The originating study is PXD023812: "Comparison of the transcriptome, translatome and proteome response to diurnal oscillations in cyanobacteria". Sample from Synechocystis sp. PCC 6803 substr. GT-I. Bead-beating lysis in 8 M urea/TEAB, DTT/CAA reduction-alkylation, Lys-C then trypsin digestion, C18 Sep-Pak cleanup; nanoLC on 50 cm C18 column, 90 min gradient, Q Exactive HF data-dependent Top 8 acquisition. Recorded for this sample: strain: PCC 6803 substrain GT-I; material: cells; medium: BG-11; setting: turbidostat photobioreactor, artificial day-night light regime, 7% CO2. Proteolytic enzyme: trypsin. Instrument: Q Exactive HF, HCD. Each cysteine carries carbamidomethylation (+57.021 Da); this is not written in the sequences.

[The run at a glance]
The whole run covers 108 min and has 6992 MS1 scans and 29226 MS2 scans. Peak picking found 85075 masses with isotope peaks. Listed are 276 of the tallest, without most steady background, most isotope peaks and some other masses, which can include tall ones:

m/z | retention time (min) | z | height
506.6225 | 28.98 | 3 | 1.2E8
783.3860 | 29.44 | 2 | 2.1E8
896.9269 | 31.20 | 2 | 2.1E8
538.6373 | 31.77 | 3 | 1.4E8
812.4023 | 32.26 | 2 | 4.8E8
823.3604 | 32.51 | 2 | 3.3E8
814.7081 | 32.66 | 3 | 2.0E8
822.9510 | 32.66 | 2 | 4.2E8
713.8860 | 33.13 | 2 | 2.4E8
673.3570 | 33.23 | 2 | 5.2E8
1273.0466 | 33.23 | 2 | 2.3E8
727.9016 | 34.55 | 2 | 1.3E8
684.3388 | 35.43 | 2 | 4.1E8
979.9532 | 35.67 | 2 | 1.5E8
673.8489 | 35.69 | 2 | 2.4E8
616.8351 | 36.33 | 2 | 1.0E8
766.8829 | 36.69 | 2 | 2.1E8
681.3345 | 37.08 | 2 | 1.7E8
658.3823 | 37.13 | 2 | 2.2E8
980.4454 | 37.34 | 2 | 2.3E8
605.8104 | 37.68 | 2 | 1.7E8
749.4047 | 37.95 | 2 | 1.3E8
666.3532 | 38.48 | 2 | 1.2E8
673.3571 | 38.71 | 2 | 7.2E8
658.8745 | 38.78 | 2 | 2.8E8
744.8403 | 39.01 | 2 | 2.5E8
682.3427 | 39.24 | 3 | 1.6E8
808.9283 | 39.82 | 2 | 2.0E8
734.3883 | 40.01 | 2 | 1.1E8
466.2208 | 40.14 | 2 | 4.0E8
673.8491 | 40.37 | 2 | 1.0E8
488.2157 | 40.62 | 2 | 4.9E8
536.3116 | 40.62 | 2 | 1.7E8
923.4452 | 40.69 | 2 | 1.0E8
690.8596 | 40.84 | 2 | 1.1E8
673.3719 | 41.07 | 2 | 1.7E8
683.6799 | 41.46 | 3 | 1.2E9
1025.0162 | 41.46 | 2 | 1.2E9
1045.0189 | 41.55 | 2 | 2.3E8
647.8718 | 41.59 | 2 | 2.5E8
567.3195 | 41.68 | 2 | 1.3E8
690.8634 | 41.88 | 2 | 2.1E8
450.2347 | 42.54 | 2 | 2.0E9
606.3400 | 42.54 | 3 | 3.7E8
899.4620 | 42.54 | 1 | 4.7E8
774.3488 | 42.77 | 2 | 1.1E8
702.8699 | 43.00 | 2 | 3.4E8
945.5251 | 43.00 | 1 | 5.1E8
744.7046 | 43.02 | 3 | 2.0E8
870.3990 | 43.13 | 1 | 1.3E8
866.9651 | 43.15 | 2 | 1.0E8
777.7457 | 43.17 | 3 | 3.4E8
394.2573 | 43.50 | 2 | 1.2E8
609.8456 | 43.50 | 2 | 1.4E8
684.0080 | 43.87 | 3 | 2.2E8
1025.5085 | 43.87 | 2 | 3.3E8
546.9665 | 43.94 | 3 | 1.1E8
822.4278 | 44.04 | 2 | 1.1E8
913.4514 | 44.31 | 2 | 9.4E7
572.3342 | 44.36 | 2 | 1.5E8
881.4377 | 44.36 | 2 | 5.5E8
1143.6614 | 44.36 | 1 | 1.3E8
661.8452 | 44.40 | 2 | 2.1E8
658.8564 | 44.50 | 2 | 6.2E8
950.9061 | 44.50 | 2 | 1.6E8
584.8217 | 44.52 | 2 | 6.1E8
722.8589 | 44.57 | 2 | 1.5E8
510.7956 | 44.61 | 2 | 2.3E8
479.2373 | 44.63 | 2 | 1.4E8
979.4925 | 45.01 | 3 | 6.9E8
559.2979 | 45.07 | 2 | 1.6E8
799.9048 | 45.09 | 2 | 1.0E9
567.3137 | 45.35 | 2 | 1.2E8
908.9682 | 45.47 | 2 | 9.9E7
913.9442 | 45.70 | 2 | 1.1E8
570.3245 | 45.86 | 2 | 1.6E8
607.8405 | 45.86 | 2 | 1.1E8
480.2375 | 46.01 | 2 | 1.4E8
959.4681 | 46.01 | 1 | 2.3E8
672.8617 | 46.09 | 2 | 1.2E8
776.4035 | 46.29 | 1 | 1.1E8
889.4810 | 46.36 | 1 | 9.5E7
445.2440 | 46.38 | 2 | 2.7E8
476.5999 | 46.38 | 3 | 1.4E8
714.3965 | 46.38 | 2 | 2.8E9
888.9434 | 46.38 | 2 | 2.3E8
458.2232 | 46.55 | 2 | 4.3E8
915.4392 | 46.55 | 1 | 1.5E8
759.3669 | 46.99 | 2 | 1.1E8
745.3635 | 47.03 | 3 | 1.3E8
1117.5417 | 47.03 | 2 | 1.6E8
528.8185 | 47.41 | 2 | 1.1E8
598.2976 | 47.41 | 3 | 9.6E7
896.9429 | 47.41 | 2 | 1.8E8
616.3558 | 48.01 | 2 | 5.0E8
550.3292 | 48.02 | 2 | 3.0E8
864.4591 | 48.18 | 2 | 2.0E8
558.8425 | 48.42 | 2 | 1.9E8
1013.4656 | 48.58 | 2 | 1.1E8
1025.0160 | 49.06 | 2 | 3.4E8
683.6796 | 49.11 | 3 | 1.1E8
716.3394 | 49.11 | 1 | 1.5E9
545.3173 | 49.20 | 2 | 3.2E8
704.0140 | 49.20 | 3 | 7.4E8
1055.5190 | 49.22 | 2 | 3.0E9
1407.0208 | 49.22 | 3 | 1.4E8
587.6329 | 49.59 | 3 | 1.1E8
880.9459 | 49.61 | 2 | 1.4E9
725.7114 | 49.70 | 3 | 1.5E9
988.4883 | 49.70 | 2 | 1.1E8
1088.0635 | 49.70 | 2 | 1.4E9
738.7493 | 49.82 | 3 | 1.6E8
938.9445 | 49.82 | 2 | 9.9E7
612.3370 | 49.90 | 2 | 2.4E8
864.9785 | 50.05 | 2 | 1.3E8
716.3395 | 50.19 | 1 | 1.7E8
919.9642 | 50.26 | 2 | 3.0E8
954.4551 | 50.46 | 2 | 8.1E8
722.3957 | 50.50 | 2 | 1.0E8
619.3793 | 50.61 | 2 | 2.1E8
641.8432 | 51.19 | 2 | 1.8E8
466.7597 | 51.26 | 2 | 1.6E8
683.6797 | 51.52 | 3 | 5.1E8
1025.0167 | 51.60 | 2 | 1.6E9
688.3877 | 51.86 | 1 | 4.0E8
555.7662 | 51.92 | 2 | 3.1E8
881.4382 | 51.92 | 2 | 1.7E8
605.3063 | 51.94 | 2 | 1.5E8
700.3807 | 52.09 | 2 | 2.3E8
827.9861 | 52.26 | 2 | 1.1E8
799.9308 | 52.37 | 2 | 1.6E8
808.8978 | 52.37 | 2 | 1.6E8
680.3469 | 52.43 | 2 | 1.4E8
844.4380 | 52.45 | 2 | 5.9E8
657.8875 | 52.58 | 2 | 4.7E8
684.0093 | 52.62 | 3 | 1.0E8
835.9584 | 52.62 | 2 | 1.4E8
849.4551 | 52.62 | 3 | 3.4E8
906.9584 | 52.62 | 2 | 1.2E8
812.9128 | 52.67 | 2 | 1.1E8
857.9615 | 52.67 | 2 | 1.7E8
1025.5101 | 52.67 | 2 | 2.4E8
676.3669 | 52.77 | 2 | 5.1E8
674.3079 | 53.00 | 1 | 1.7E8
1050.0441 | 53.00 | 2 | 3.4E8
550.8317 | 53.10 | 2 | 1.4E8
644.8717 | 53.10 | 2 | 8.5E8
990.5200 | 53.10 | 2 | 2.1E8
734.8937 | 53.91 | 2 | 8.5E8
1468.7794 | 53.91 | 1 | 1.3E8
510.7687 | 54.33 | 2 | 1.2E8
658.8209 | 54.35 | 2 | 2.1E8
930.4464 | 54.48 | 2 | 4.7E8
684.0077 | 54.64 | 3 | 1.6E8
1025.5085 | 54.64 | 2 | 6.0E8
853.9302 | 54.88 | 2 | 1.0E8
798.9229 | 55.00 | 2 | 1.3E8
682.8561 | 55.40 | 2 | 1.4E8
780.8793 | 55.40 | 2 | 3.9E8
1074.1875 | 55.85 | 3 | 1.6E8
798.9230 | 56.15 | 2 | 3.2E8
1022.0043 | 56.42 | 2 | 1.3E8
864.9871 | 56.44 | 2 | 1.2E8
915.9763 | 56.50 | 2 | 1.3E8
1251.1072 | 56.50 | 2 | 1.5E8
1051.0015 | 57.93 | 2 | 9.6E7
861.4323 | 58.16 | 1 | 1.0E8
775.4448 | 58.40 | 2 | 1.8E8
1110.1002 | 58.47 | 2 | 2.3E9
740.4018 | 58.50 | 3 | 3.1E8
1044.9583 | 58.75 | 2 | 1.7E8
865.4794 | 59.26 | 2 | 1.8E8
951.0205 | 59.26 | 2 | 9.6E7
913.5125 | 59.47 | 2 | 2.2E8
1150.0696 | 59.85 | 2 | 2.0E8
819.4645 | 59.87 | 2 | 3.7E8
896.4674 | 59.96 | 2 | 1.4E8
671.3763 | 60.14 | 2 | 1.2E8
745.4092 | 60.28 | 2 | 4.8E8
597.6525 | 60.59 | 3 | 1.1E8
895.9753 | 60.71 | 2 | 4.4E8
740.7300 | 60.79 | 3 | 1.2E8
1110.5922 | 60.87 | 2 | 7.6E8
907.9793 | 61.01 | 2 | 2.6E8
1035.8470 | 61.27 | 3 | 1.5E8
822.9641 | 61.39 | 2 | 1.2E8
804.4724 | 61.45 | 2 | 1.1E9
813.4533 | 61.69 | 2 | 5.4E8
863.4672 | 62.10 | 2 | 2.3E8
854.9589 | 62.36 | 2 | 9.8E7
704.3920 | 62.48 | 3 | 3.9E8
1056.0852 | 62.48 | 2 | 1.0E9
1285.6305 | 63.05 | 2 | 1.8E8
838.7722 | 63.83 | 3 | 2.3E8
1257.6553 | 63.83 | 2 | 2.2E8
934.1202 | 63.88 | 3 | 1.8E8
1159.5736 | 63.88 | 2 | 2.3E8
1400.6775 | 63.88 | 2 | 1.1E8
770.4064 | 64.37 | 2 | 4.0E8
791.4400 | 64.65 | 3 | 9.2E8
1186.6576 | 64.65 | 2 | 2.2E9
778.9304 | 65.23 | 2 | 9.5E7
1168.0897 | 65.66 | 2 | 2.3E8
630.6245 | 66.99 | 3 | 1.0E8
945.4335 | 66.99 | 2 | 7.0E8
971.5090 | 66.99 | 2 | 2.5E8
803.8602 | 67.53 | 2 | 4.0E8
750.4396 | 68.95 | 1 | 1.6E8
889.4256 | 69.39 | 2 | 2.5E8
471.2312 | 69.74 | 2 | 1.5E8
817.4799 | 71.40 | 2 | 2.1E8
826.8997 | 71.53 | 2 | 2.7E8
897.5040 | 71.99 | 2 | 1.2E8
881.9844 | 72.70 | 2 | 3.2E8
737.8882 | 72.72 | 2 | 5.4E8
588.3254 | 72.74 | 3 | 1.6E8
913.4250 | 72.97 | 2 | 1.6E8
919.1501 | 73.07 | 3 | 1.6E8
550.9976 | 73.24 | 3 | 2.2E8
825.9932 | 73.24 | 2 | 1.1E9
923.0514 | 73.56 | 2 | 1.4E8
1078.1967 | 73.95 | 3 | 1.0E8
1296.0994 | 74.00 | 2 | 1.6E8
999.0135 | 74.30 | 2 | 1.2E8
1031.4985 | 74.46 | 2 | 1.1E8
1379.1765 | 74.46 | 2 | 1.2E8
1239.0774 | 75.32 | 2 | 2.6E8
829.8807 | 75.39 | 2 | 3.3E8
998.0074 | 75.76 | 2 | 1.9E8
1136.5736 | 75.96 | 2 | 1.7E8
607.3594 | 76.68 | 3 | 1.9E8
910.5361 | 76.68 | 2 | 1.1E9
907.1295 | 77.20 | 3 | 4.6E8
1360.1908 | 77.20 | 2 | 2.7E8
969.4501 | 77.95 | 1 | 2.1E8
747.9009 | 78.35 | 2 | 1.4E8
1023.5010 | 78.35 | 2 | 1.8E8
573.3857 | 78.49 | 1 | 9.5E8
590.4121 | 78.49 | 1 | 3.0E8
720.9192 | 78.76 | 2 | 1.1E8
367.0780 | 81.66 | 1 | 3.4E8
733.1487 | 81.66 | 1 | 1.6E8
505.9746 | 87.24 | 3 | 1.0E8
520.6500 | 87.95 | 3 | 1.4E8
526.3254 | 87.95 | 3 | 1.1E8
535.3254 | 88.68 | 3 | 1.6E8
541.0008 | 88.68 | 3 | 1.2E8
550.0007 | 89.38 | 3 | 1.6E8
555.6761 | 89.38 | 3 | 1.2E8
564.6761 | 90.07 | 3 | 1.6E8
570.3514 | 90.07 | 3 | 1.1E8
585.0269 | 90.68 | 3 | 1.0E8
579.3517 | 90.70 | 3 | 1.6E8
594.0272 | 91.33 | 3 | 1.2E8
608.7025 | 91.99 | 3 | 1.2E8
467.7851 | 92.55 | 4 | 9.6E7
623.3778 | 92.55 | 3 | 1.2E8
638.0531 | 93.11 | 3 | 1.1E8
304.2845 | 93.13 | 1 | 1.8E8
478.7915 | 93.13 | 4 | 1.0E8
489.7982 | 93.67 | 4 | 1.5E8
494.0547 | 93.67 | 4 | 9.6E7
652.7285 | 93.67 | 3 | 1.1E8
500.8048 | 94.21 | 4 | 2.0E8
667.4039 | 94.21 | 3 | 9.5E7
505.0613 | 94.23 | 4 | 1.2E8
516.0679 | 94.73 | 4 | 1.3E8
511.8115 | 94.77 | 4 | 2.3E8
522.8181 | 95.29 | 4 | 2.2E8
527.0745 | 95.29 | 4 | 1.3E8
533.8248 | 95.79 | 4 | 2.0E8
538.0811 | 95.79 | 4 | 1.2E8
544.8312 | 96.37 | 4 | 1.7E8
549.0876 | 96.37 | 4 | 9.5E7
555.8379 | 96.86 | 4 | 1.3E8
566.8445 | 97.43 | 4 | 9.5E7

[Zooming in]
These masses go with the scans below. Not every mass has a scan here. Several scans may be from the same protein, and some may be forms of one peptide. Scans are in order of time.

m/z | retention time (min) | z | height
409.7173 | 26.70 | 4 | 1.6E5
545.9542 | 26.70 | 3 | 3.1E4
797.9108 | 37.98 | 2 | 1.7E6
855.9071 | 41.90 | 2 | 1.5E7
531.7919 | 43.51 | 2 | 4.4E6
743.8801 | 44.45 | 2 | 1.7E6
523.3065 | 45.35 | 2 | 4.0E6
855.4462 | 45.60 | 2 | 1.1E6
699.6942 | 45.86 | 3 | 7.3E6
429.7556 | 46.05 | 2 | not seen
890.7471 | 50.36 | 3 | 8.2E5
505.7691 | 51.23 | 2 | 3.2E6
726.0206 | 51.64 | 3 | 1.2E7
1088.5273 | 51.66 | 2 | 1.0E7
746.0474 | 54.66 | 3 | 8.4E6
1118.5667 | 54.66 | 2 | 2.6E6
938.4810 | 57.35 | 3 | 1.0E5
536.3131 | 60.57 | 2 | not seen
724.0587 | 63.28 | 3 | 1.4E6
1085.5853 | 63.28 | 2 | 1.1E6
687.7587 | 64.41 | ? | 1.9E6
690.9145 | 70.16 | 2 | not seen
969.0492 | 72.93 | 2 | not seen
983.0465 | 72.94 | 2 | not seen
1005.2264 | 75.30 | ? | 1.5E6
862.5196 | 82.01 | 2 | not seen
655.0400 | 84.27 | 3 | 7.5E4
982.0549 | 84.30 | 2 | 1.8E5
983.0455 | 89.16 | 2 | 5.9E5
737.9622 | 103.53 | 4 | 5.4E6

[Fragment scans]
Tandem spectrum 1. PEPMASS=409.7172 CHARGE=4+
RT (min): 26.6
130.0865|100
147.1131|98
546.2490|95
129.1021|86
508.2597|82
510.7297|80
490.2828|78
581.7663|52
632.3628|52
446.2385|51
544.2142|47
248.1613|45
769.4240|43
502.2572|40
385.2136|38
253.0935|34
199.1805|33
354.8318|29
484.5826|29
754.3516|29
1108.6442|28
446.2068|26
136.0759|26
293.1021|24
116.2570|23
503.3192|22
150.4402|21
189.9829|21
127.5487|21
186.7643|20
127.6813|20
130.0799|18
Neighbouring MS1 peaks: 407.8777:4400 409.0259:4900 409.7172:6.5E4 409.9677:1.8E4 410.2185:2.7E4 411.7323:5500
Plausible peptides:
- LADHGYPLHEAAITK, firm, 99%
Protein: Slr0600 protein (slr0600, P74746)
Fragment assignments:
y1	147.1131
y2	248.1613
y5	503.3192
y6	632.3628
y7	769.4240
y7++	385.2136
y9++	490.2828
y12+++	446.2385
y13+++	484.5826
y14+++	508.2597
b7	754.3516
y1-H2O	129.1021
y1-NH3	130.0865
int DH	253.0935
Y immonium	136.0759

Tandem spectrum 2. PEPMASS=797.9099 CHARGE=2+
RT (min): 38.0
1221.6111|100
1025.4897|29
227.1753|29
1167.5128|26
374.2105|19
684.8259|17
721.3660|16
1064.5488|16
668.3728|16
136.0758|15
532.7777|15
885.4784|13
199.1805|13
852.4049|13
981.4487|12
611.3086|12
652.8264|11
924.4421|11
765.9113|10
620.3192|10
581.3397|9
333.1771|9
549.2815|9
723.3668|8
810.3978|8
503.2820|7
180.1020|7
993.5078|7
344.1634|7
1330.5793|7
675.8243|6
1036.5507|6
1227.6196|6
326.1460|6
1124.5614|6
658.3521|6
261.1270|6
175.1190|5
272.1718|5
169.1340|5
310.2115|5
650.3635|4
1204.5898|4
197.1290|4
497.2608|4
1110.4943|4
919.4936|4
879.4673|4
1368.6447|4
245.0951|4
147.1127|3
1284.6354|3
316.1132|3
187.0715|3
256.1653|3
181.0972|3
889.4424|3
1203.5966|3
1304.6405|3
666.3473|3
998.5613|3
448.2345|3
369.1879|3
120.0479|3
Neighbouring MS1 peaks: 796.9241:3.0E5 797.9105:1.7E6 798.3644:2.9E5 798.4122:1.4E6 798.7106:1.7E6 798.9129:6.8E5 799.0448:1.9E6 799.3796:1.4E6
Plausible peptides:
- ILM(ox)PVTNSGYGIGEK, firm, 99%
Protein: HrEpiB (sll0576, P74729)
Fragment assignments:
y1	147.1127
y3	333.1771
y5	503.2820
y6	666.3473
y7	723.3668
y8	810.3978
y9	924.4421
y10	1025.4897
y11	1124.5614
y12	1221.6111
y12++	611.3086
y13	1368.6447
y13++	684.8259
b2	227.1753
b3	374.2105
y12-H2O	1203.5966
y12-NH3	1204.5898
y13-CH4SO	1304.6405
y13-CH4SO++	652.8264
y13-H2O++	675.8243
b3-CH4SO	310.2115
a2	199.1805
parent-CH4SO++	765.9113
int PV-CO	169.1340
int GE	187.0715
int PV	197.1290
int M(ox)P	245.0951
int LM(ox)	261.1270
int M(ox)PV	344.1634
Y immonium	136.0758
Probably mixed in: RPDIVSPGGNAYGEEMTATCLR, 3+, precursor 798.71. Ions: y1 175.1190, b3 369.1879, y3 448.2345, y4 549.2815, b5 581.3397, y5 620.3192, b6 668.3728, y6 721.3660, y7 852.4049, b9 879.4673, y8 981.4487, b10 993.5078, b11 1064.5488, y9 1110.4943, y10 1167.5128, b13 1284.6354, y11 1330.5793

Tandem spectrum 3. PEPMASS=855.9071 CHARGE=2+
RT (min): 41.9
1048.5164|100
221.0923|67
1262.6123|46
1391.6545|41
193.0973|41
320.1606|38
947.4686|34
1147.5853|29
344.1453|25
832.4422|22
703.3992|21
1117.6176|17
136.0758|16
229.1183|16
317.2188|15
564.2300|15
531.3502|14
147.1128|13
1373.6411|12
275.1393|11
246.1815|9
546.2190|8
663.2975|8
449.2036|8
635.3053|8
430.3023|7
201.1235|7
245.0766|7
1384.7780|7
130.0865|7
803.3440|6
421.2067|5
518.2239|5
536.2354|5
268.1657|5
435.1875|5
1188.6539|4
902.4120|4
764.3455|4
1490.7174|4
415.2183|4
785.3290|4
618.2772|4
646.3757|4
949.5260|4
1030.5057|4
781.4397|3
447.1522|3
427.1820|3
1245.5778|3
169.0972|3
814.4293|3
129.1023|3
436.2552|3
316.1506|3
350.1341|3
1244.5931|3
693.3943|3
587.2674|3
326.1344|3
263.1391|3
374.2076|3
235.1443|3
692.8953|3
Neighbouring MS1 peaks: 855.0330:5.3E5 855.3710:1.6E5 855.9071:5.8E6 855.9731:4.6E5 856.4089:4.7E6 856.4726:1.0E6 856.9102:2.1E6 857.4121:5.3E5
Plausible peptides:
- GYVEDVTDEGDTLAVK, firm, 99%
Protein: Slr0600 protein (slr0600, P74746)
Fragment assignments:
y1	147.1128
y2	246.1815
y3	317.2188
y4	430.3023
y5	531.3502
y6	646.3757
y7	703.3992
y8	832.4422
y9	947.4686
y10	1048.5164
y11	1147.5853
y12	1262.6123
y13	1391.6545
y14	1490.7174
b2	221.0923
b3	320.1606
b4	449.2036
b5	564.2300
b6	663.2975
b7	764.3455
y1-H2O	129.1023
y1-NH3	130.0865
y8-H2O	814.4293
y10-H2O	1030.5057
y12-H2O	1244.5931
y12-NH3	1245.5778
y13-H2O	1373.6411
b5-H2O	546.2190
a2	193.0973
a4	421.2067
a5	536.2354
a6	635.3053
int VT	201.1235
int VE	229.1183
int YV-CO	235.1443
int ED	245.0766
int YV	263.1391
int DVT	316.1506
int VED-H2O	326.1344
int VED	344.1453
Y immonium	136.0758
Probably mixed in: SAPAPVAPAPAPAPMPIR, 2+, precursor 855.97. Ions: y7 781.4397, y9 949.5260, y11 1117.6176, y12 1188.6539, y14 1384.7780

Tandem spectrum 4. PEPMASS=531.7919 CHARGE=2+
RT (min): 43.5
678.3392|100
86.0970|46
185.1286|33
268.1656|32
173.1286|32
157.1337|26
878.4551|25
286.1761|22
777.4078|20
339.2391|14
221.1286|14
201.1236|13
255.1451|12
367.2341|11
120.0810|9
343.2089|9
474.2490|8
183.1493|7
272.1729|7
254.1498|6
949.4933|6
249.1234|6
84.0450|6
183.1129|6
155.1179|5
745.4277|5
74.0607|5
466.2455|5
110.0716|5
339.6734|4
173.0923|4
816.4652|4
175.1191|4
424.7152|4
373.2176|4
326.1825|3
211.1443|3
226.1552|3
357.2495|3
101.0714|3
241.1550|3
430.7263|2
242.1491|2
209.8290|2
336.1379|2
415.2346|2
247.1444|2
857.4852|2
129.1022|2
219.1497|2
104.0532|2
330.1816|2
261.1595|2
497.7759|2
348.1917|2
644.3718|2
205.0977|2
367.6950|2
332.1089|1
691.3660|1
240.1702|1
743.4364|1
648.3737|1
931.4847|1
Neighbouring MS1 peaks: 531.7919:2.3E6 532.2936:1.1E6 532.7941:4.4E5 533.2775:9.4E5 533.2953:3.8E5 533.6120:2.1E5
Plausible peptides:
- LATVFGMAPR, firm, 99%
Protein: HrEpiB (sll0576, P74729)
Fragment assignments:
y1	175.1191
y2	272.1729
y3	343.2089
y4	474.2490
y6	678.3392
y6++	339.6734
y7	777.4078
y8	878.4551
y9	949.4933
b2	185.1286
b3	286.1761
y2-NH3	255.1451
y3-NH3	326.1825
y8-H2O++	430.7263
y9-H2O	931.4847
y9-H2O++	466.2455
b3-H2O	268.1656
b4-H2O	367.2341
a2	157.1337
int AT	173.0923
int TV-CO	173.1286
int TV-H2O	183.1129
int TV	201.1236
int FG	205.0977
int VF-CO	219.1497
int VF	247.1444
int TVF-H2O	330.1816
int FGM	336.1379
int TVF	348.1917
T immonium	74.0607
L/I immonium	86.0970
M immonium	104.0532
F immonium	120.0810

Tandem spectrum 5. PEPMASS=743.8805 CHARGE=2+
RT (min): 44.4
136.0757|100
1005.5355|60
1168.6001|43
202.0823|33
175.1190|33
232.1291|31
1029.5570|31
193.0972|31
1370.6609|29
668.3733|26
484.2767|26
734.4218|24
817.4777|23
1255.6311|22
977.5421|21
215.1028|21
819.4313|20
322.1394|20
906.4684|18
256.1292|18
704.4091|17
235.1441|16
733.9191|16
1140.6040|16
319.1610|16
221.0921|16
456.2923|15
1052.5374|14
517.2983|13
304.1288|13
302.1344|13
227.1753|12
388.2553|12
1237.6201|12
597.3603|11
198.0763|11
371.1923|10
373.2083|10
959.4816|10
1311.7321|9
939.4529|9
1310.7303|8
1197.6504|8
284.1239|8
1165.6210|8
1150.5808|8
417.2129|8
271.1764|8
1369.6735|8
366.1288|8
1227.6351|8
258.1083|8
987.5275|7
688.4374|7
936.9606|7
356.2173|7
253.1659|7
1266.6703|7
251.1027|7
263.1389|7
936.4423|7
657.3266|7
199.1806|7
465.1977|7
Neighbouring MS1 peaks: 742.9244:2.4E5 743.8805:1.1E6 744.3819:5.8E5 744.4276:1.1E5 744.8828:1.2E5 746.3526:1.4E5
Plausible peptides:
- GYTILRN(deam)SVYSNV, firm, 99%
Protein: HrEpiB (sll0576, P74729)
Fragment assignments:
y2	232.1291
y3	319.1610
y8	939.4529
y9	1052.5374
y10	1165.6210
y11	1266.6703
b2	221.0921
b3	322.1394
b6	704.4091
b7	819.4313
b8	906.4684
b9	1005.5355
b10	1168.6001
b11	1255.6311
b12	1369.6735
y2-NH3	215.1028
y3-NH3	302.1344
y4-NH3	465.1977
b3-H2O	304.1288
b4-H2O	417.2129
b9-H2O	987.5275
b10-H2O	1150.5808
b11-H2O	1237.6201
a2	193.0972
a9	977.5421
a10	1140.6040
a11	1227.6351
int IL-CO	199.1806
int SN	202.0823
int IL	227.1753
int VY-CO	235.1441
int YS	251.1027
int VY	263.1389
Y immonium	136.0757

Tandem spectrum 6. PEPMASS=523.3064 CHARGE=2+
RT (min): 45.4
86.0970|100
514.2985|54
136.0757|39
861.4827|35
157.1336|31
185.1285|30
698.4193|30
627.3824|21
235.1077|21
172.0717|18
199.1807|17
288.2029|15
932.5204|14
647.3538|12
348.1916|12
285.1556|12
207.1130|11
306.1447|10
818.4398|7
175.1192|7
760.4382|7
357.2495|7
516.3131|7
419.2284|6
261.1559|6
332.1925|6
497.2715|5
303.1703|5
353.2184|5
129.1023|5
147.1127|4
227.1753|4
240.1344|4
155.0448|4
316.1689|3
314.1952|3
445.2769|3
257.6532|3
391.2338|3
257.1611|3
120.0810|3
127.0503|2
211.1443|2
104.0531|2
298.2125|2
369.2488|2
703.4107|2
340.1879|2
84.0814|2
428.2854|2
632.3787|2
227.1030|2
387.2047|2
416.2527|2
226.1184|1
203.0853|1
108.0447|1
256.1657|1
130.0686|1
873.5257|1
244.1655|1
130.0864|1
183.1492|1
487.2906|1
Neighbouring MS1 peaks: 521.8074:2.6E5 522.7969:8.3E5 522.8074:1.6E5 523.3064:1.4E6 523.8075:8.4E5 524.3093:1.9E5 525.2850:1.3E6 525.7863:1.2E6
Plausible peptides:
- IAYALPELR, fair, 80%
- LAYALPELR, speculative, 20%
The I/L forms fit the peaks equally well.
Protein: Sll0007 protein (sll0007, Q55678)
Fragment assignments, assuming the first:
y1	175.1192
y2	288.2029
y4	514.2985
y4++	257.6532
y5	627.3824
y5++	314.1952
y6	698.4193
y7	861.4827
y8	932.5204
b2	185.1285
b3	348.1916
b4	419.2284
y4-NH3	497.2715
a2	157.1336
a4	391.2338
int LP-CO	183.1492
int AY-CO	207.1130
int LP	211.1443
int PE	227.1030
int AY	235.1077
int AYA	306.1447
int LPE	340.1879
L/I immonium	86.0970
Y immonium	136.0757
Probably mixed in: LIDAGFAPLK, 2+, precursor 522.81. Ions: y1 147.1127, b2 227.1753, y3 357.2495, y4 428.2854, y6 632.3787, y7 703.4107, y8 818.4398

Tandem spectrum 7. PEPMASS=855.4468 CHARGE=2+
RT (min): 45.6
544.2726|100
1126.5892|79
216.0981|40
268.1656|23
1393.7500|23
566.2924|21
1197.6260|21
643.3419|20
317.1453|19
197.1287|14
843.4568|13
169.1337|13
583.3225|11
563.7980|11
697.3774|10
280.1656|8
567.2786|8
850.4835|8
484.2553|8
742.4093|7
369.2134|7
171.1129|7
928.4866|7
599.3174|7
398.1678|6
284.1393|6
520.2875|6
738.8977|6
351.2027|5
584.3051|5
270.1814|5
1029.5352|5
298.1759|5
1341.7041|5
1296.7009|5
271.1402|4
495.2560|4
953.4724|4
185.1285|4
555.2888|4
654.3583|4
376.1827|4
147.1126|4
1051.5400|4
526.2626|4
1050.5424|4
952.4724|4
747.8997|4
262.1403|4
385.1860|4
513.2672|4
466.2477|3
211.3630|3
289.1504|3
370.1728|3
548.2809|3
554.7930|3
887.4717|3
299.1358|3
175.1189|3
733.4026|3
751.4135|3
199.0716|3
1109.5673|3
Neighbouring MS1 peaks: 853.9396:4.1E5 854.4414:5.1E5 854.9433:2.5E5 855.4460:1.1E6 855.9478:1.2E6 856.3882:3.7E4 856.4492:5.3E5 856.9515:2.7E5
Plausible peptides:
- TNTPVAPWTVVPANDK, firm, 99%
Protein: Slr1363 protein (slr1363, P73537)
Fragment assignments:
y1	147.1126
y2	262.1403
y3	376.1827
y5	544.2726
y6	643.3419
y7	742.4093
y8	843.4568
y9	1029.5352
y10	1126.5892
y10++	563.7980
y11	1197.6260
y11++	599.3174
y12	1296.7009
y13	1393.7500
y13++	697.3774
y14++	747.8997
b2	216.0981
b3	317.1453
b5	513.2672
b6	584.3051
y5-H2O	526.2626
y10-NH3	1109.5673
y10-H2O++	554.7930
y10-NH3++	555.2888
y14-H2O++	738.8977
b2-NH3	199.0716
b3-H2O	299.1358
b5-H2O	495.2560
b6-H2O	566.2924
b6-NH3	567.2786
a3	289.1504
int PV-CO	169.1337
int VA	171.1129
int PV	197.1287
int PVA	268.1656
int TPV-H2O	280.1656
int PW	284.1393
int TPV	298.1759
int TPVA	369.2134
int PWT	385.1860
int PAND	398.1678
int PWTV	484.2553
int PWTVV	583.3225

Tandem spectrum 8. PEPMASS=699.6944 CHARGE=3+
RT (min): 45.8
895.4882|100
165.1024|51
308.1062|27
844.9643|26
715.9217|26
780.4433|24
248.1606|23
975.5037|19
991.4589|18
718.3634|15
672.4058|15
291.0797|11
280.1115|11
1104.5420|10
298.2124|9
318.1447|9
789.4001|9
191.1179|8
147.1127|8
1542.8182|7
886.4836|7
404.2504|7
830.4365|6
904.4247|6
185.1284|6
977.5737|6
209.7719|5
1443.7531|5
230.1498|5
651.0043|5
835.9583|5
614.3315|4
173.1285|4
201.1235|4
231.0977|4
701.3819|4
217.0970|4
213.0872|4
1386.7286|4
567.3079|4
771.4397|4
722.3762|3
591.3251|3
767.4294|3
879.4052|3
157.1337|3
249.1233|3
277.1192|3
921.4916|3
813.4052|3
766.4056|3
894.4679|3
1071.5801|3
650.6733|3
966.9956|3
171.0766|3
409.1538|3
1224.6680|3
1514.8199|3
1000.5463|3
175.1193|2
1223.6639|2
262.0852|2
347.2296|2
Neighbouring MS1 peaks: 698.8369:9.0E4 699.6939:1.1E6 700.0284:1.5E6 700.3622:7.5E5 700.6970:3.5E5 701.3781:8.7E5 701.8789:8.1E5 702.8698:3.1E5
Plausible peptides:
- FCTEESPLRPISLYGVTK, firm, 99%
Protein: HrEpiB (sll0576, P74729)
Fragment assignments:
y1	147.1127
y2	248.1606
y3	347.2296
y4	404.2504
y5	567.3079
y7	767.4294
y9	977.5737
y12++	672.4058
y13++	715.9217
y14++	780.4433
y15++	844.9643
y16++	895.4882
y17++	975.5037
y17+++	650.6733
b2	308.1062
b3	409.1538
y2-H2O	230.1498
y14-H2O++	771.4397
y15-H2O++	835.9583
y16-H2O++	886.4836
a2	280.1115
int IS-CO	173.1285
int IS	201.1235
int TE-H2O	213.0872
int TE	231.0977
int CT	262.0852
y17+++ 13C	651.0043

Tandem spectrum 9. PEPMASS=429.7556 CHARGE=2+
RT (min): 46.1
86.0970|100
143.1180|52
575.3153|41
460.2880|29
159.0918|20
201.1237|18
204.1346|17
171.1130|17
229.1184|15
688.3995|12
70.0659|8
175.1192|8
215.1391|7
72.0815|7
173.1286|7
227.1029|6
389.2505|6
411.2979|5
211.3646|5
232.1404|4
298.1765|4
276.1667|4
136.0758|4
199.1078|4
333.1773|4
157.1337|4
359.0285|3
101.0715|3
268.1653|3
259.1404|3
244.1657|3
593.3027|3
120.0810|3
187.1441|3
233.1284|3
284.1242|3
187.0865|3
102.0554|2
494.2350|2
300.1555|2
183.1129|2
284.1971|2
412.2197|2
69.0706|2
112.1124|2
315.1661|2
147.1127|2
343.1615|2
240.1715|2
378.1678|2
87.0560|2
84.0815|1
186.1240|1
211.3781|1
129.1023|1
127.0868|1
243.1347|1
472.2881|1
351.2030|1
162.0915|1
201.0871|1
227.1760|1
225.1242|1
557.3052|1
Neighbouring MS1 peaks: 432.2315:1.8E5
Plausible peptides:
- GLIDALTR, firm, 99%
Protein: Slr6110 protein (slr6110, Q6YRP4)
Fragment assignments:
y1	175.1192
y2	276.1667
y3	389.2505
y4	460.2880
y5	575.3153
y6	688.3995
b2	171.1130
b3	284.1971
y2-NH3	259.1404
y5-H2O	557.3052
a2	143.1180
int LT-CO	187.1441
int ID-CO	201.1237
int LT	215.1391
int LI	227.1760
int ID	229.1184
int IDA	300.1555
L/I immonium	86.0970

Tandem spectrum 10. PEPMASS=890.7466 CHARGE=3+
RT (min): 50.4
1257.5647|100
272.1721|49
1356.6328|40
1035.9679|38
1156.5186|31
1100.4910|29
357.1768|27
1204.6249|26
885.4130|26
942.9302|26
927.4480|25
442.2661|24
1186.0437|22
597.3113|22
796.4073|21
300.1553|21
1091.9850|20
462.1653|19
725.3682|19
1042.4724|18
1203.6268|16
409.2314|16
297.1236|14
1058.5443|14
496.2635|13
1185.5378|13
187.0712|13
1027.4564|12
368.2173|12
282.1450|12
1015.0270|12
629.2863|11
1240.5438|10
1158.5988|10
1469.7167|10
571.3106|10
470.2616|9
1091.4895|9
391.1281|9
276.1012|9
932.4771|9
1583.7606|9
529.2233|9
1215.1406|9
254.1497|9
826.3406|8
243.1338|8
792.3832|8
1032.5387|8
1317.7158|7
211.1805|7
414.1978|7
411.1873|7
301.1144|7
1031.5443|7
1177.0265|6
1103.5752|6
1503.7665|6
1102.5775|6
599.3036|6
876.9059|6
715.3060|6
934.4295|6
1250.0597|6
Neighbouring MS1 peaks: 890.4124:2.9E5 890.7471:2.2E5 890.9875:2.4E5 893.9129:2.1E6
Plausible peptides:
- GIEGLEWDGENLVTNDMAQTSHPR isolated at M+1, firm, 99%
Protein: Slr0600 protein (slr0600, P74746)
Fragment assignments:
y2	272.1721
y3	409.2314
y4	496.2635
y5	597.3113
y6	725.3682
y7	796.4073
y8	927.4480
y9	1042.4724
y10	1156.5186
y11	1257.5647
y11++	629.2863
y12	1356.6328
y13	1469.7167
y14	1583.7606
y14++	792.3832
y16++	885.4130
y17++	942.9302
y18++	1035.9679
y19++	1100.4910
y21++	1185.5378
y22++	1250.0597
b3	300.1553
b4	357.1768
b5	470.2616
b6	599.3036
y11-NH3	1240.5438
y16-NH3++	876.9059
y18-NH3++	1027.4564
y19-H2O++	1091.4895
y19-NH3++	1091.9850
y21-NH3++	1177.0265
b3-H2O	282.1450
a5	442.2661
a6	571.3106
int EG	187.0712
int IE	243.1338
int GEN	301.1144
int GENL	414.1978
int TNDM	462.1653
y21++ 13C	1186.0437

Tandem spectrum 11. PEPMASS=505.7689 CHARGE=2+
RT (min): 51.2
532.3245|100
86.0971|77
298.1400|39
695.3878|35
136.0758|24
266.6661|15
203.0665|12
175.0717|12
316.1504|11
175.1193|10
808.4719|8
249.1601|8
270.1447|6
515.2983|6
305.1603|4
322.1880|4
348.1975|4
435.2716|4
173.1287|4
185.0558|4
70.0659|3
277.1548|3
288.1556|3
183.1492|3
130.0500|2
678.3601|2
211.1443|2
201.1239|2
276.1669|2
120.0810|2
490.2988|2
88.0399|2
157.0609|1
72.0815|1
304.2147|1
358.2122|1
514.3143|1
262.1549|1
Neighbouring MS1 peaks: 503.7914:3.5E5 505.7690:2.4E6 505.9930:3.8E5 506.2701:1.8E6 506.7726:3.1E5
Plausible peptides:
- DSLYPIFR, firm, 99%
Protein: Slr0600 protein (slr0600, P74746)
Fragment assignments:
y1	175.1193
y2	322.1880
y3	435.2716
y4	532.3245
y4++	266.6661
y5	695.3878
y5++	348.1975
y6	808.4719
b2	203.0665
b3	316.1504
y2-NH3	305.1603
y4-H2O	514.3143
y4-NH3	515.2983
y5-NH3	678.3601
b2-H2O	185.0558
b3-H2O	298.1400
a1	88.0399
a2	175.0717
a3	288.1556
int SL-CO	173.1287
int PI-CO	183.1492
int SL	201.1239
int PI	211.1443
int LY-CO	249.1601
int LY	277.1548
int PIF	358.2122
P immonium	70.0659
L/I immonium	86.0971
F immonium	120.0810
Y immonium	136.0758

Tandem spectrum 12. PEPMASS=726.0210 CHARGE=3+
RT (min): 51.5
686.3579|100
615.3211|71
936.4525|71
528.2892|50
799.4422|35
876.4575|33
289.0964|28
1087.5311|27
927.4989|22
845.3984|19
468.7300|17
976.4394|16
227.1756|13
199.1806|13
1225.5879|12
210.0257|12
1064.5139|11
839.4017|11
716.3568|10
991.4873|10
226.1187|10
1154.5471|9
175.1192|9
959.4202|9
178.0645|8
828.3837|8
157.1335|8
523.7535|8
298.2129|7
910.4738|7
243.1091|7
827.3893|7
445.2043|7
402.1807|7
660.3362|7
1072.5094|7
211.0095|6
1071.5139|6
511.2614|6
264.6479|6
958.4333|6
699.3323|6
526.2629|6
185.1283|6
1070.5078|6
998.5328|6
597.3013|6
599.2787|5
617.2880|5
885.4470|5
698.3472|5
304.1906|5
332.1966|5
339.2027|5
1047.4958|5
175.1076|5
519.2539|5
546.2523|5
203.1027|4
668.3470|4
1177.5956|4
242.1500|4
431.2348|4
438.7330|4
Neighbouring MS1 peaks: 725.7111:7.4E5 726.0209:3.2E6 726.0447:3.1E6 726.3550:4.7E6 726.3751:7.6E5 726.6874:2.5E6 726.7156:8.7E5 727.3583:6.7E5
Plausible peptides:
- TTNQTAVEMICQLASPQQR, firm, 99%
Protein: HrEpiB (sll0576, P74729)
Fragment assignments:
y1	175.1192
y3	431.2348
y4	528.2892
y4++	264.6479
y5	615.3211
y6	686.3579
y7	799.4422
y8	927.4989
y9	1087.5311
b2	203.1027
b4	445.2043
b5	546.2523
b6	617.2880
b7	716.3568
b8	845.3984
b9	976.4394
y4-NH3	511.2614
y6-H2O	668.3470
y8-NH3	910.4738
y9-NH3	1070.5078
b6-H2O	599.2787
b7-H2O	698.3472
b7-NH3	699.3323
b8-H2O	827.3893
b9-H2O	958.4333
b9-NH3	959.4202
b10-H2O	1071.5139
a2	175.1076
int LA-CO	157.1335
int LA	185.1283
int PQ	226.1187
int QL	242.1500
int NQ	243.1091
int CQ	289.0964
int ICQ	402.1807
b10-H2O 13C	1072.5094
Probably mixed in: LLAYDPFISQER, 2+, precursor 726.38. Ions: b2 227.1756, b3 298.2129, y4 519.2539, y7 876.4575, y8 991.4873, y9 1154.5471, y10 1225.5879

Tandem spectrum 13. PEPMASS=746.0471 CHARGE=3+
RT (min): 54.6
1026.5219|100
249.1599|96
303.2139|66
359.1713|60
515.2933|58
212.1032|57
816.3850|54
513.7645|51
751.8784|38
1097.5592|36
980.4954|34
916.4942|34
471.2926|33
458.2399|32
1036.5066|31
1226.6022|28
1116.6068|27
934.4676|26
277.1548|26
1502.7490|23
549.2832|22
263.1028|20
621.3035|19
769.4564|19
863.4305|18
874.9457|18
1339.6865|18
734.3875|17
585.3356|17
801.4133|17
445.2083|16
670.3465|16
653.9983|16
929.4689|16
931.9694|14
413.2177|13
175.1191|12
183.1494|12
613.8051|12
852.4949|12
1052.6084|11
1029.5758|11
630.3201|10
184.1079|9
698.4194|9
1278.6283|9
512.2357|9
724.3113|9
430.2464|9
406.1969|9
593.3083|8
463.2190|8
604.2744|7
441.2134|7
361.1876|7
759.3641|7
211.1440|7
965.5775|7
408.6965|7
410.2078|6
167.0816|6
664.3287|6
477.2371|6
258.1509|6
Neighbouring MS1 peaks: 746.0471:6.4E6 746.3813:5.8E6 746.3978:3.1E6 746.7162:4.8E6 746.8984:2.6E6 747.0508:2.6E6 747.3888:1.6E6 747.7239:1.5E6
Plausible peptides:
- YLPNFVYLEAPIGEDPDKR, firm, 99%
Protein: HrEpiB (sll0576, P74729)
Fragment assignments:
y1	175.1191
y2	303.2139
y4	515.2933
y4++	258.1509
y5	630.3201
y6	759.3641
y7	816.3850
y7++	408.6965
y8	929.4689
y9	1026.5219
y9++	513.7645
y10	1097.5592
y10++	549.2832
y11	1226.6022
y11++	613.8051
y12	1339.6865
y12++	670.3465
y13	1502.7490
y13++	751.8784
y14++	801.4133
y15++	874.9457
y16++	931.9694
y17++	980.4954
y17+++	653.9983
b2	277.1548
b6	734.3875
a2	249.1599
int LP-CO	183.1494
int PN-CO	184.1079
int LP	211.1440
int PN	212.1032
int PNF	359.1713
int NFV	361.1876
int YLE	406.1969
int FVY	410.2078
int PNFV	458.2399
int YLEA	477.2371
int PIGED	512.2357
int PNFVY	621.3035

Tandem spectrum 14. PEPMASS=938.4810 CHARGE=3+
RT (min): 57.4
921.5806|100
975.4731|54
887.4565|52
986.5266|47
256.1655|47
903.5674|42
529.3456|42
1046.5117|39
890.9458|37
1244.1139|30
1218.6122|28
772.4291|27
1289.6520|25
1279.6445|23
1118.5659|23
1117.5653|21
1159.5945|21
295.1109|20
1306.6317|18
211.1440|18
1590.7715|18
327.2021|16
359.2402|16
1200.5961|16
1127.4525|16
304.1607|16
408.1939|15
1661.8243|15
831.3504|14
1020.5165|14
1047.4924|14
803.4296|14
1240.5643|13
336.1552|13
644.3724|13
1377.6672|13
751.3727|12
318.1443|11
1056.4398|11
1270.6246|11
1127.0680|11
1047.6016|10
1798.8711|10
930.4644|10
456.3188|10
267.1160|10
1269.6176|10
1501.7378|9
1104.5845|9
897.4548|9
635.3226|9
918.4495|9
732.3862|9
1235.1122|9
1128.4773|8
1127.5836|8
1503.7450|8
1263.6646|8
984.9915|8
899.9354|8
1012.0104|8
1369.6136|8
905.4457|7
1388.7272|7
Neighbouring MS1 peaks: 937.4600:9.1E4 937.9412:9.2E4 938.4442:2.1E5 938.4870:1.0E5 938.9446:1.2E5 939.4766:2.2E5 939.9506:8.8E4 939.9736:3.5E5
Plausible peptides:
- AALASFNVAGLHASDVATMVDQDGIAIR, firm, 99%
Protein: Probable cysteine desulfurase (csd, Q55793)
Fragment assignments:
y3	359.2402
y5	529.3456
y6	644.3724
y7	772.4291
y8	887.4565
y9	986.5266
y10	1117.5653
y11	1218.6122
y12	1289.6520
y13	1388.7272
y14	1503.7450
y15	1590.7715
y16	1661.8243
y17	1798.8711
y17++	899.9354
y19++	984.9915
y20++	1020.5165
y22++	1127.0680
y23++	1200.5961
y24++	1244.1139
y25++	1279.6445
b3	256.1655
b4	327.2021
y24-H2O++	1235.1122
y25-H2O++	1270.6246
b19-H2O++	905.4457
y10 13C	1118.5659

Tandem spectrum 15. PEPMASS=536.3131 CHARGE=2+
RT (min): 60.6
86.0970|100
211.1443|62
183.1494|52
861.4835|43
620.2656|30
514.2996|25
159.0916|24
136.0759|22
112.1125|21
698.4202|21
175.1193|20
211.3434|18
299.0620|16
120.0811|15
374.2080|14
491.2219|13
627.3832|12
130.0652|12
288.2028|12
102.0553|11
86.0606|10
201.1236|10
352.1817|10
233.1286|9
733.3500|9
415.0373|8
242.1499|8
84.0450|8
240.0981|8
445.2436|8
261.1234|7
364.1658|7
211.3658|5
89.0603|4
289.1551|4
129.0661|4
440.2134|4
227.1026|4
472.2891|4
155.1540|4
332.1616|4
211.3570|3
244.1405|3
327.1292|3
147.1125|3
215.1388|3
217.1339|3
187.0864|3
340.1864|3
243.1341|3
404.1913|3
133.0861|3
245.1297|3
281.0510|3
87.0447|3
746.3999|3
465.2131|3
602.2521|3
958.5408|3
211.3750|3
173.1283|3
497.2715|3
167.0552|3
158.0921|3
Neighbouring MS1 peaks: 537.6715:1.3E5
Plausible peptides:
- (+26)-LAYALPELR, tentative, 40%
- (+26)-IAYALPELR, tentative, 40%
The I/L forms fit the peaks equally well.
Protein: Sll0007 protein (sll0007, Q55678), if the peptide is right
Fragment assignments, assuming the first:
y1	175.1193
y2	288.2028
y4	514.2996
y5	627.3832
y6	698.4202
y7	861.4835
b2	211.1443
b3	374.2080
b4	445.2436
y1-NH3	158.0921
y4-NH3	497.2715
a1	112.1125
a2	183.1494
int EL-CO	215.1388
int PE	227.1026
int EL	243.1341
int LPE	340.1864
E-H2O immonium	84.0450
L/I immonium	86.0970
E immonium	102.0553
Y immonium	136.0759

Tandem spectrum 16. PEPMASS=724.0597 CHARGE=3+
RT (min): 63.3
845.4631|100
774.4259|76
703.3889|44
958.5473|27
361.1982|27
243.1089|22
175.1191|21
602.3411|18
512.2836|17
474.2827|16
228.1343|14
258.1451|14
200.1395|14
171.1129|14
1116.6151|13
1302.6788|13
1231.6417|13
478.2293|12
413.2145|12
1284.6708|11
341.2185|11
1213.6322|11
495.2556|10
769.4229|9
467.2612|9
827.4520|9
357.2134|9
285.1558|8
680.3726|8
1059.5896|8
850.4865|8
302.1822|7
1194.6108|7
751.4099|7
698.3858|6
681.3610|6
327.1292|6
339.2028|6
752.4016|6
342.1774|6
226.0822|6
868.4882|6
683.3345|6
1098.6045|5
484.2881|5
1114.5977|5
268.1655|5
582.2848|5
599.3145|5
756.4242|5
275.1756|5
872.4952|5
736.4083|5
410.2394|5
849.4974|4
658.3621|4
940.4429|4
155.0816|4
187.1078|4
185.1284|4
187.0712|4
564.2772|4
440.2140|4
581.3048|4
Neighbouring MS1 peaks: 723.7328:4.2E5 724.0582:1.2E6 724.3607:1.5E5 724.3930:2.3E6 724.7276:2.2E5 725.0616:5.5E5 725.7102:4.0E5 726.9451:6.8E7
Plausible peptides:
- GLNQVSVAVADGTLAATQIWR, firm, 99%
Protein: Slr0600 protein (slr0600, P74746)
Fragment assignments:
y1	175.1191
y2	361.1982
y3	474.2827
y4	602.3411
y5	703.3889
y6	774.4259
y7	845.4631
y8	958.5473
y9	1059.5896
y10	1116.6151
y11	1231.6417
y12	1302.6788
b2	171.1129
b3	285.1558
b4	413.2145
b5	512.2836
b6	599.3145
b7	698.3858
b8	769.4229
b9	868.4882
y7-H2O	827.4520
y10-H2O	1098.6045
y11-H2O	1213.6322
y12-H2O	1284.6708
b5-NH3	495.2556
b6-H2O	581.3048
b6-NH3	582.2848
b7-H2O	680.3726
b7-NH3	681.3610
b8-H2O	751.4099
b9-H2O	850.4865
b13-H2O	1194.6108
a5	484.2881
int LA	185.1284
int AD	187.0712
int VS	187.1078
int LN-CO	200.1395
int LN	228.1343
int NQ	243.1089
int SVA	258.1451
int VAVA	341.2185
int NQV	342.1774
int VSVA	357.2134

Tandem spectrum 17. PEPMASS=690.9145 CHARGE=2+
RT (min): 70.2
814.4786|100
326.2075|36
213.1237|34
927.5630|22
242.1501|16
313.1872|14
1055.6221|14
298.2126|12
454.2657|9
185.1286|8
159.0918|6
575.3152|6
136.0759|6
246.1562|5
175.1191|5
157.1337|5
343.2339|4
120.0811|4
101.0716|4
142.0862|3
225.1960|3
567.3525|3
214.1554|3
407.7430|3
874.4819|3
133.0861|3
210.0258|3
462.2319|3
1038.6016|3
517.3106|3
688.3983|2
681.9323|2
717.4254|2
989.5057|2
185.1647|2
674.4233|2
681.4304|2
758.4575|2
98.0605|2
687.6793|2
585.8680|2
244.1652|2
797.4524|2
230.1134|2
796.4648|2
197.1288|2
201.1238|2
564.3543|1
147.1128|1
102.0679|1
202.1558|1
Plausible peptides:
- (ac)-VALQIPSLAATVR, firm, 99%
Protein: Probable cysteine desulfurase (csd, Q55793)
Fragment assignments:
y1	175.1191
y5	517.3106
y7	717.4254
y8	814.4786
y8++	407.7430
y9	927.5630
y10	1055.6221
b1	142.0862
b2	213.1237
b3	326.2075
b4	454.2657
b5	567.3525
y8-H2O	796.4648
y8-NH3	797.4524
y10-NH3	1038.6016
a2	185.1286
a3	298.2126
int SL	201.1238
int LQ-CO	214.1554
int LQ	242.1501
int ALQ	313.1872
Q immonium	101.0716

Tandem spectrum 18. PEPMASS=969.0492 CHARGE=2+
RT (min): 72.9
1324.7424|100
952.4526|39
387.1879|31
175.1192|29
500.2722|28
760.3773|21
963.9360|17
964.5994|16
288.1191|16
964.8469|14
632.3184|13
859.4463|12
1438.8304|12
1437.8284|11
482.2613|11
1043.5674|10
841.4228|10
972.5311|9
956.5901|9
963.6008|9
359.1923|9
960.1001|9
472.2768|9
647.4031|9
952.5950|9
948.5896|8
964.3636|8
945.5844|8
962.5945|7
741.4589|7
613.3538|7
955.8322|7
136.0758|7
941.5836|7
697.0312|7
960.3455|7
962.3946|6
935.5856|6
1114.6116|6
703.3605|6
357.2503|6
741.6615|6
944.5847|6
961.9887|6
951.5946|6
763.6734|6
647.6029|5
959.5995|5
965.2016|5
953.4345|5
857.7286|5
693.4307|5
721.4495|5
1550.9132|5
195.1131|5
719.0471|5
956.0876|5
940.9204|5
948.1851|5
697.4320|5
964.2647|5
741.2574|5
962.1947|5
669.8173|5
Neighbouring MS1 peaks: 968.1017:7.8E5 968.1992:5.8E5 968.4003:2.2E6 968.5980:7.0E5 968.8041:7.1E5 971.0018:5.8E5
Plausible peptides:
- TADVIIPLAALVGAPLCSR, firm, 99%
Protein: HrEpiB (sll0576, P74729)
Fragment assignments:
y1	175.1192
y5	632.3184
y6	703.3605
y7	760.3773
y8	859.4463
y9	972.5311
y10	1043.5674
y11	1114.6116
y13	1324.7424
y14	1437.8284
y15	1550.9132
b3	288.1191
b4	387.1879
b5	500.2722
b6	613.3538
b5-H2O	482.2613
a4	359.1923
a5	472.2768
y14 13C	1438.8304

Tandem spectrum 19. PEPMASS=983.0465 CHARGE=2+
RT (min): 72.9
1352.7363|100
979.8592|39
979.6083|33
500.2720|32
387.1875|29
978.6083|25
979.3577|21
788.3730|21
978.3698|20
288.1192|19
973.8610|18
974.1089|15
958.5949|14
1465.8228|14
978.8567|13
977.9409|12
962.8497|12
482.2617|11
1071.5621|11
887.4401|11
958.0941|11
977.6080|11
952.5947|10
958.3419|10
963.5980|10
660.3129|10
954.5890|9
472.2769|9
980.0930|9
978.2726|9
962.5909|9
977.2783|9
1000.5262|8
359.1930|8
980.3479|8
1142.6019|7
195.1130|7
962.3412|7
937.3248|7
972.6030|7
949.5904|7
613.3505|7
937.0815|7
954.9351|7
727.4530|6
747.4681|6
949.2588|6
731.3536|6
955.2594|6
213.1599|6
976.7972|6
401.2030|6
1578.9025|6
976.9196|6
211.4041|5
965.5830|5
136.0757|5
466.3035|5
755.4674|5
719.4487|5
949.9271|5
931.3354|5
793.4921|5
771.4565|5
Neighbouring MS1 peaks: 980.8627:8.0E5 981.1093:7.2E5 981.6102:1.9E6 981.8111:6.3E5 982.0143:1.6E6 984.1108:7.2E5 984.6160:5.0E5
Compared with scan 18, this peptide measures about 27.99 Da heavier. Recurring here: that scan's b3, b4, b5 and b6. Shifted by that mass: that scan's y5 to 660.3129, y6 to 731.3536, y7 to 788.3730, y8 to 887.4401, y9 to 1000.5262.
Plausible peptides:
- TADVIIPLAALVGAPLCS(fo)R, good, 85%
Protein: HrEpiB (sll0576, P74729)
Fragment assignments:
y5	660.3129
y6	731.3536
y7	788.3730
y8	887.4401
y9	1000.5262
y10	1071.5621
y11	1142.6019
y13	1352.7363
y14	1465.8228
y15	1578.9025
b3	288.1192
b4	387.1875
b5	500.2720
b6	613.3505
b5-H2O	482.2617
a4	359.1930
a5	472.2769
int PLAAL	466.3035

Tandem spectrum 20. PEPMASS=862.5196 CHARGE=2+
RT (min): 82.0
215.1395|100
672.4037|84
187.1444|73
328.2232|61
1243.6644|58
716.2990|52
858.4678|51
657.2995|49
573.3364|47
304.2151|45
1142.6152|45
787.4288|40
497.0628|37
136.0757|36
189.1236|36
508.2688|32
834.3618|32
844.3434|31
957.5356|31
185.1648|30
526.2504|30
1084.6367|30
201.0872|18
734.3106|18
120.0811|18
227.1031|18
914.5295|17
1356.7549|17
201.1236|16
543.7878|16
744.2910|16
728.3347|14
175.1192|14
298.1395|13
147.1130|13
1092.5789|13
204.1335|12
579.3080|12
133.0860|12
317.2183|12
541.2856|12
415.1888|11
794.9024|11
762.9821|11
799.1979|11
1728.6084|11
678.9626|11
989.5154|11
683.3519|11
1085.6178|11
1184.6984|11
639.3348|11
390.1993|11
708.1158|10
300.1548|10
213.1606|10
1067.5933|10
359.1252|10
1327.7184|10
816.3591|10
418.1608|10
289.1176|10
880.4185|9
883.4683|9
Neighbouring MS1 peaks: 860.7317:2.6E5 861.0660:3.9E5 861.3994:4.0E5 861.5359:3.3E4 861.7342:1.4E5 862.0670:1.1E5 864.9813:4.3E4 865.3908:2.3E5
Plausible peptides:
- VLSQLVAVIVQALDQK, good, 90%
Protein: Slr1363 protein (slr1363, P73537)
Fragment assignments:
y1	147.1130
y3	390.1993
y8	914.5295
y10	1084.6367
b2	213.1606
a2	185.1648
Probably mixed in: TLLMSPAMVAAAAITGQVADVREVLG, 3+, precursor 862.13. Ions: y2 189.1236, b2 215.1395, b3 328.2232, y5 573.3364, y6 672.4037, y7 787.4288, y8 858.4678, y9 957.5356, y11 1142.6152, y12 1243.6644, y13 1356.7549

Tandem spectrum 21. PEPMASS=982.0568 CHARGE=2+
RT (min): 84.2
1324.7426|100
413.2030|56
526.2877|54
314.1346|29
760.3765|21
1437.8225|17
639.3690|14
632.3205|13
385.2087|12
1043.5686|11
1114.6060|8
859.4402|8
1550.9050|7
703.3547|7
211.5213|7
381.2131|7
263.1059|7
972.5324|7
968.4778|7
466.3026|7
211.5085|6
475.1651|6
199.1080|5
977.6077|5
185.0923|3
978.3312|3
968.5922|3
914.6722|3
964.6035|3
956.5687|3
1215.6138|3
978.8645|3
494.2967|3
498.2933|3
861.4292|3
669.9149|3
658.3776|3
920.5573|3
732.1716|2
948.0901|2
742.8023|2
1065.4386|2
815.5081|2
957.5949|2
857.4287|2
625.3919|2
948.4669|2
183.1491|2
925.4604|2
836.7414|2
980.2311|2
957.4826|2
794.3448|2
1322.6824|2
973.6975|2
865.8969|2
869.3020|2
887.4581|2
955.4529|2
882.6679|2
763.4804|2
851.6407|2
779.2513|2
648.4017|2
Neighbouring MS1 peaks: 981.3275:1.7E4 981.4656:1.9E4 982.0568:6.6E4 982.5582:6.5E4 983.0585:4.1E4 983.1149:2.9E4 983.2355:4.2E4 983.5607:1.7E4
Relative to scan 18, the neutral mass is about 26.02 Da heavier. Recurring here: scan 18's y7, y8, y9, y10, y11, y13, y14 and y15. Moved by the same mass: scan 18's b3 to 314.1346, b4 to 413.2030, b5 to 526.2877, b6 to 639.3690.
Plausible peptides:
- (+26)-TADVIIPLAALVGAPLCSR, good, 90%
Protein: HrEpiB (sll0576, P74729)
Fragment assignments:
y5	632.3205
y6	703.3547
y7	760.3765
y8	859.4402
y9	972.5324
y10	1043.5686
y11	1114.6060
y13	1324.7426
y14	1437.8225
y15	1550.9050
b2	199.1080
b3	314.1346
b4	413.2030
b5	526.2877
b6	639.3690
a4	385.2087
a5	498.2933
int PLAAL	466.3026

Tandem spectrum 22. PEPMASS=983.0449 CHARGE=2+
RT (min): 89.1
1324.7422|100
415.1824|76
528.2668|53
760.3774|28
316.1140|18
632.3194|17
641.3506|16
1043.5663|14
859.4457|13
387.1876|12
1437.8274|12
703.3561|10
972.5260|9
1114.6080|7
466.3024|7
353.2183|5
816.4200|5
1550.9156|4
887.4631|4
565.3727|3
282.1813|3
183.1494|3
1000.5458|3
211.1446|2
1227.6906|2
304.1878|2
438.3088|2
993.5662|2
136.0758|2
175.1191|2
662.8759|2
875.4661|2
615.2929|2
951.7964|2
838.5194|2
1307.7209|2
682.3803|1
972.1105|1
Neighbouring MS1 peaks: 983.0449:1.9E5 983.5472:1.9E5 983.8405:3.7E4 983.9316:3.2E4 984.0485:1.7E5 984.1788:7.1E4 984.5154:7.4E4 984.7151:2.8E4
Against scan 18, this peptide measures about 27.99 Da heavier. The peaks in common include scan 18's y7, y8, y9, y10, y11, y13, y14 and y15. Moved by the same mass: scan 18's b3 to 316.1140, b4 to 415.1824, b5 to 528.2668, b6 to 641.3506.
Plausible peptides:
- (fo)-TADVIIPLAALVGAPLCSR, good, 85%
- T(fo)ADVIIPLAALVGAPLCSR, speculative, 5%
The peaks do not settle the modification site.
Protein: HrEpiB (sll0576, P74729)
Fragment assignments, assuming the first:
y1	175.1191
y5	632.3194
y6	703.3561
y7	760.3774
y8	859.4457
y9	972.5260
y10	1043.5663
y11	1114.6080
y12	1227.6906
y13	1324.7422
y13++	662.8759
y14	1437.8274
y15	1550.9156
b3	316.1140
b4	415.1824
b5	528.2668
b6	641.3506
b10	993.5662
y5-NH3	615.2929
y13-NH3	1307.7209
a4	387.1876
int IP-CO	183.1494
int IP	211.1446
int PLA	282.1813
int PLAA	353.2183
int PLAAL	466.3024
int PLAALV	565.3727

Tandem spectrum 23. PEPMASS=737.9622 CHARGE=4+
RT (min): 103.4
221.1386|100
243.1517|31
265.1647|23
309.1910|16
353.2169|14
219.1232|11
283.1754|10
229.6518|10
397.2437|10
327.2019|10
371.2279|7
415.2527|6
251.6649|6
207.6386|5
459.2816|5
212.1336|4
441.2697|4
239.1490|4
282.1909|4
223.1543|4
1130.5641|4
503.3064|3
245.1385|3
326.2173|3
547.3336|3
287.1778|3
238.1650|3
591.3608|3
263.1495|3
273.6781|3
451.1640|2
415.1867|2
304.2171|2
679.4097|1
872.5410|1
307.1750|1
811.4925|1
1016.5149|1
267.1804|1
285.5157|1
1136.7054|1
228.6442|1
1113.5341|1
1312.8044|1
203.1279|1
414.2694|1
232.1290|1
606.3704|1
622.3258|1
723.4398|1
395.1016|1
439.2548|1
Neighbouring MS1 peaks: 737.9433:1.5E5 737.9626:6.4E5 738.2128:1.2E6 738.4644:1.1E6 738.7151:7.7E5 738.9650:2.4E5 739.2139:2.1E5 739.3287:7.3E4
Plausible peptides: no confident match

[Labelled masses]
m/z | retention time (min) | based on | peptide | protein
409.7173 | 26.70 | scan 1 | LADHGYPLHEAAITK | Slr0600 protein (P74746)
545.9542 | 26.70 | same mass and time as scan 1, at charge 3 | LADHGYPLHEAAITK | Slr0600 protein (P74746)
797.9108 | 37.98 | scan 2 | ILM(ox)PVTNSGYGIGEK | HrEpiB (P74729)
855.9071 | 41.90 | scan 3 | GYVEDVTDEGDTLAVK | Slr0600 protein (P74746)
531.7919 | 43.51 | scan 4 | LATVFGMAPR | HrEpiB (P74729)
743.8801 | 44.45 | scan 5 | GYTILRN(deam)SVYSNV | HrEpiB (P74729)
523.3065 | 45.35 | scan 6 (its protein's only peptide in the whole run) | IAYALPELR (I or L uncertain) | Sll0007 protein (Q55678) (rests on one peptide)
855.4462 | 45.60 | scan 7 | TNTPVAPWTVVPANDK | Slr1363 protein (P73537)
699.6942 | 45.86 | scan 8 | FCTEESPLRPISLYGVTK | HrEpiB (P74729)
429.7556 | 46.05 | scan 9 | GLIDALTR | Slr6110 protein (Q6YRP4)
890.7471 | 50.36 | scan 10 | GIEGLEWDGENLVTNDMAQTSHPR isolated at M+1 | Slr0600 protein (P74746)
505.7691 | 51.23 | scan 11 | DSLYPIFR | Slr0600 protein (P74746)
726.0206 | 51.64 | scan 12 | TTNQTAVEMICQLASPQQR | HrEpiB (P74729)
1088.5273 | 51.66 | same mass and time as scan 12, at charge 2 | TTNQTAVEMICQLASPQQR | HrEpiB (P74729)
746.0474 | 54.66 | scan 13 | YLPNFVYLEAPIGEDPDKR | HrEpiB (P74729)
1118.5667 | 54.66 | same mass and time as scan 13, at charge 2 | YLPNFVYLEAPIGEDPDKR | HrEpiB (P74729)
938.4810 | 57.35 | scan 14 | AALASFNVAGLHASDVATMVDQDGIAIR | csd
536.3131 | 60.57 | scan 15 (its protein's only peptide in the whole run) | (+26)-LAYALPELR (only a guess) | Sll0007 protein (Q55678), if the peptide is right (rests on one peptide)
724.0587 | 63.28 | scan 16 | GLNQVSVAVADGTLAATQIWR | Slr0600 protein (P74746)
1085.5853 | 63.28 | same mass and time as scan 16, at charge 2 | GLNQVSVAVADGTLAATQIWR | Slr0600 protein (P74746)
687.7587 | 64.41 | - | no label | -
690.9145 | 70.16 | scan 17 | (ac)-VALQIPSLAATVR | csd
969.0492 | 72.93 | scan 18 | TADVIIPLAALVGAPLCSR | HrEpiB (P74729)
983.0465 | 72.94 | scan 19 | TADVIIPLAALVGAPLCS(fo)R | HrEpiB (P74729)
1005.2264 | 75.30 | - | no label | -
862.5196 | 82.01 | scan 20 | VLSQLVAVIVQALDQK | Slr1363 protein (P73537)
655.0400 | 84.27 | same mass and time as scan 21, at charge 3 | (+26)-TADVIIPLAALVGAPLCSR | HrEpiB (P74729)
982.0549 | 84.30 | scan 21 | (+26)-TADVIIPLAALVGAPLCSR | HrEpiB (P74729)
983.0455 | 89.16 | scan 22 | (fo)-TADVIIPLAALVGAPLCSR (site uncertain) | HrEpiB (P74729)
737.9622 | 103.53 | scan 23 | no label | -

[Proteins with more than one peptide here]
- Scans 1, 3, 10, 11 and 16: 5 peptides of Slr0600 protein (slr0600, P74746). These scans cover residues 90-105, 112-119, 207-221, 260-283 and 293-313 of its 326 residues.
- Scans 2, 4, 5, 8, 12, 13, 18, 19, 21 and 22: 7 peptides of HrEpiB (sll0576, P74729). These scans cover residues 70-88, 95-128, 131-148, 166-175, 252-270 and 300-312 of its 312 residues.
- Scans 7 and 20: 2 peptides of Slr1363 protein (slr1363, P73537). These scans cover residues 222-237 and 460-475 of its 500 residues.
- Scans 14 and 17: 2 peptides of Probable cysteine desulfurase (csd, Q55793). These scans cover residues 2-14 and 340-367 of its 420 residues.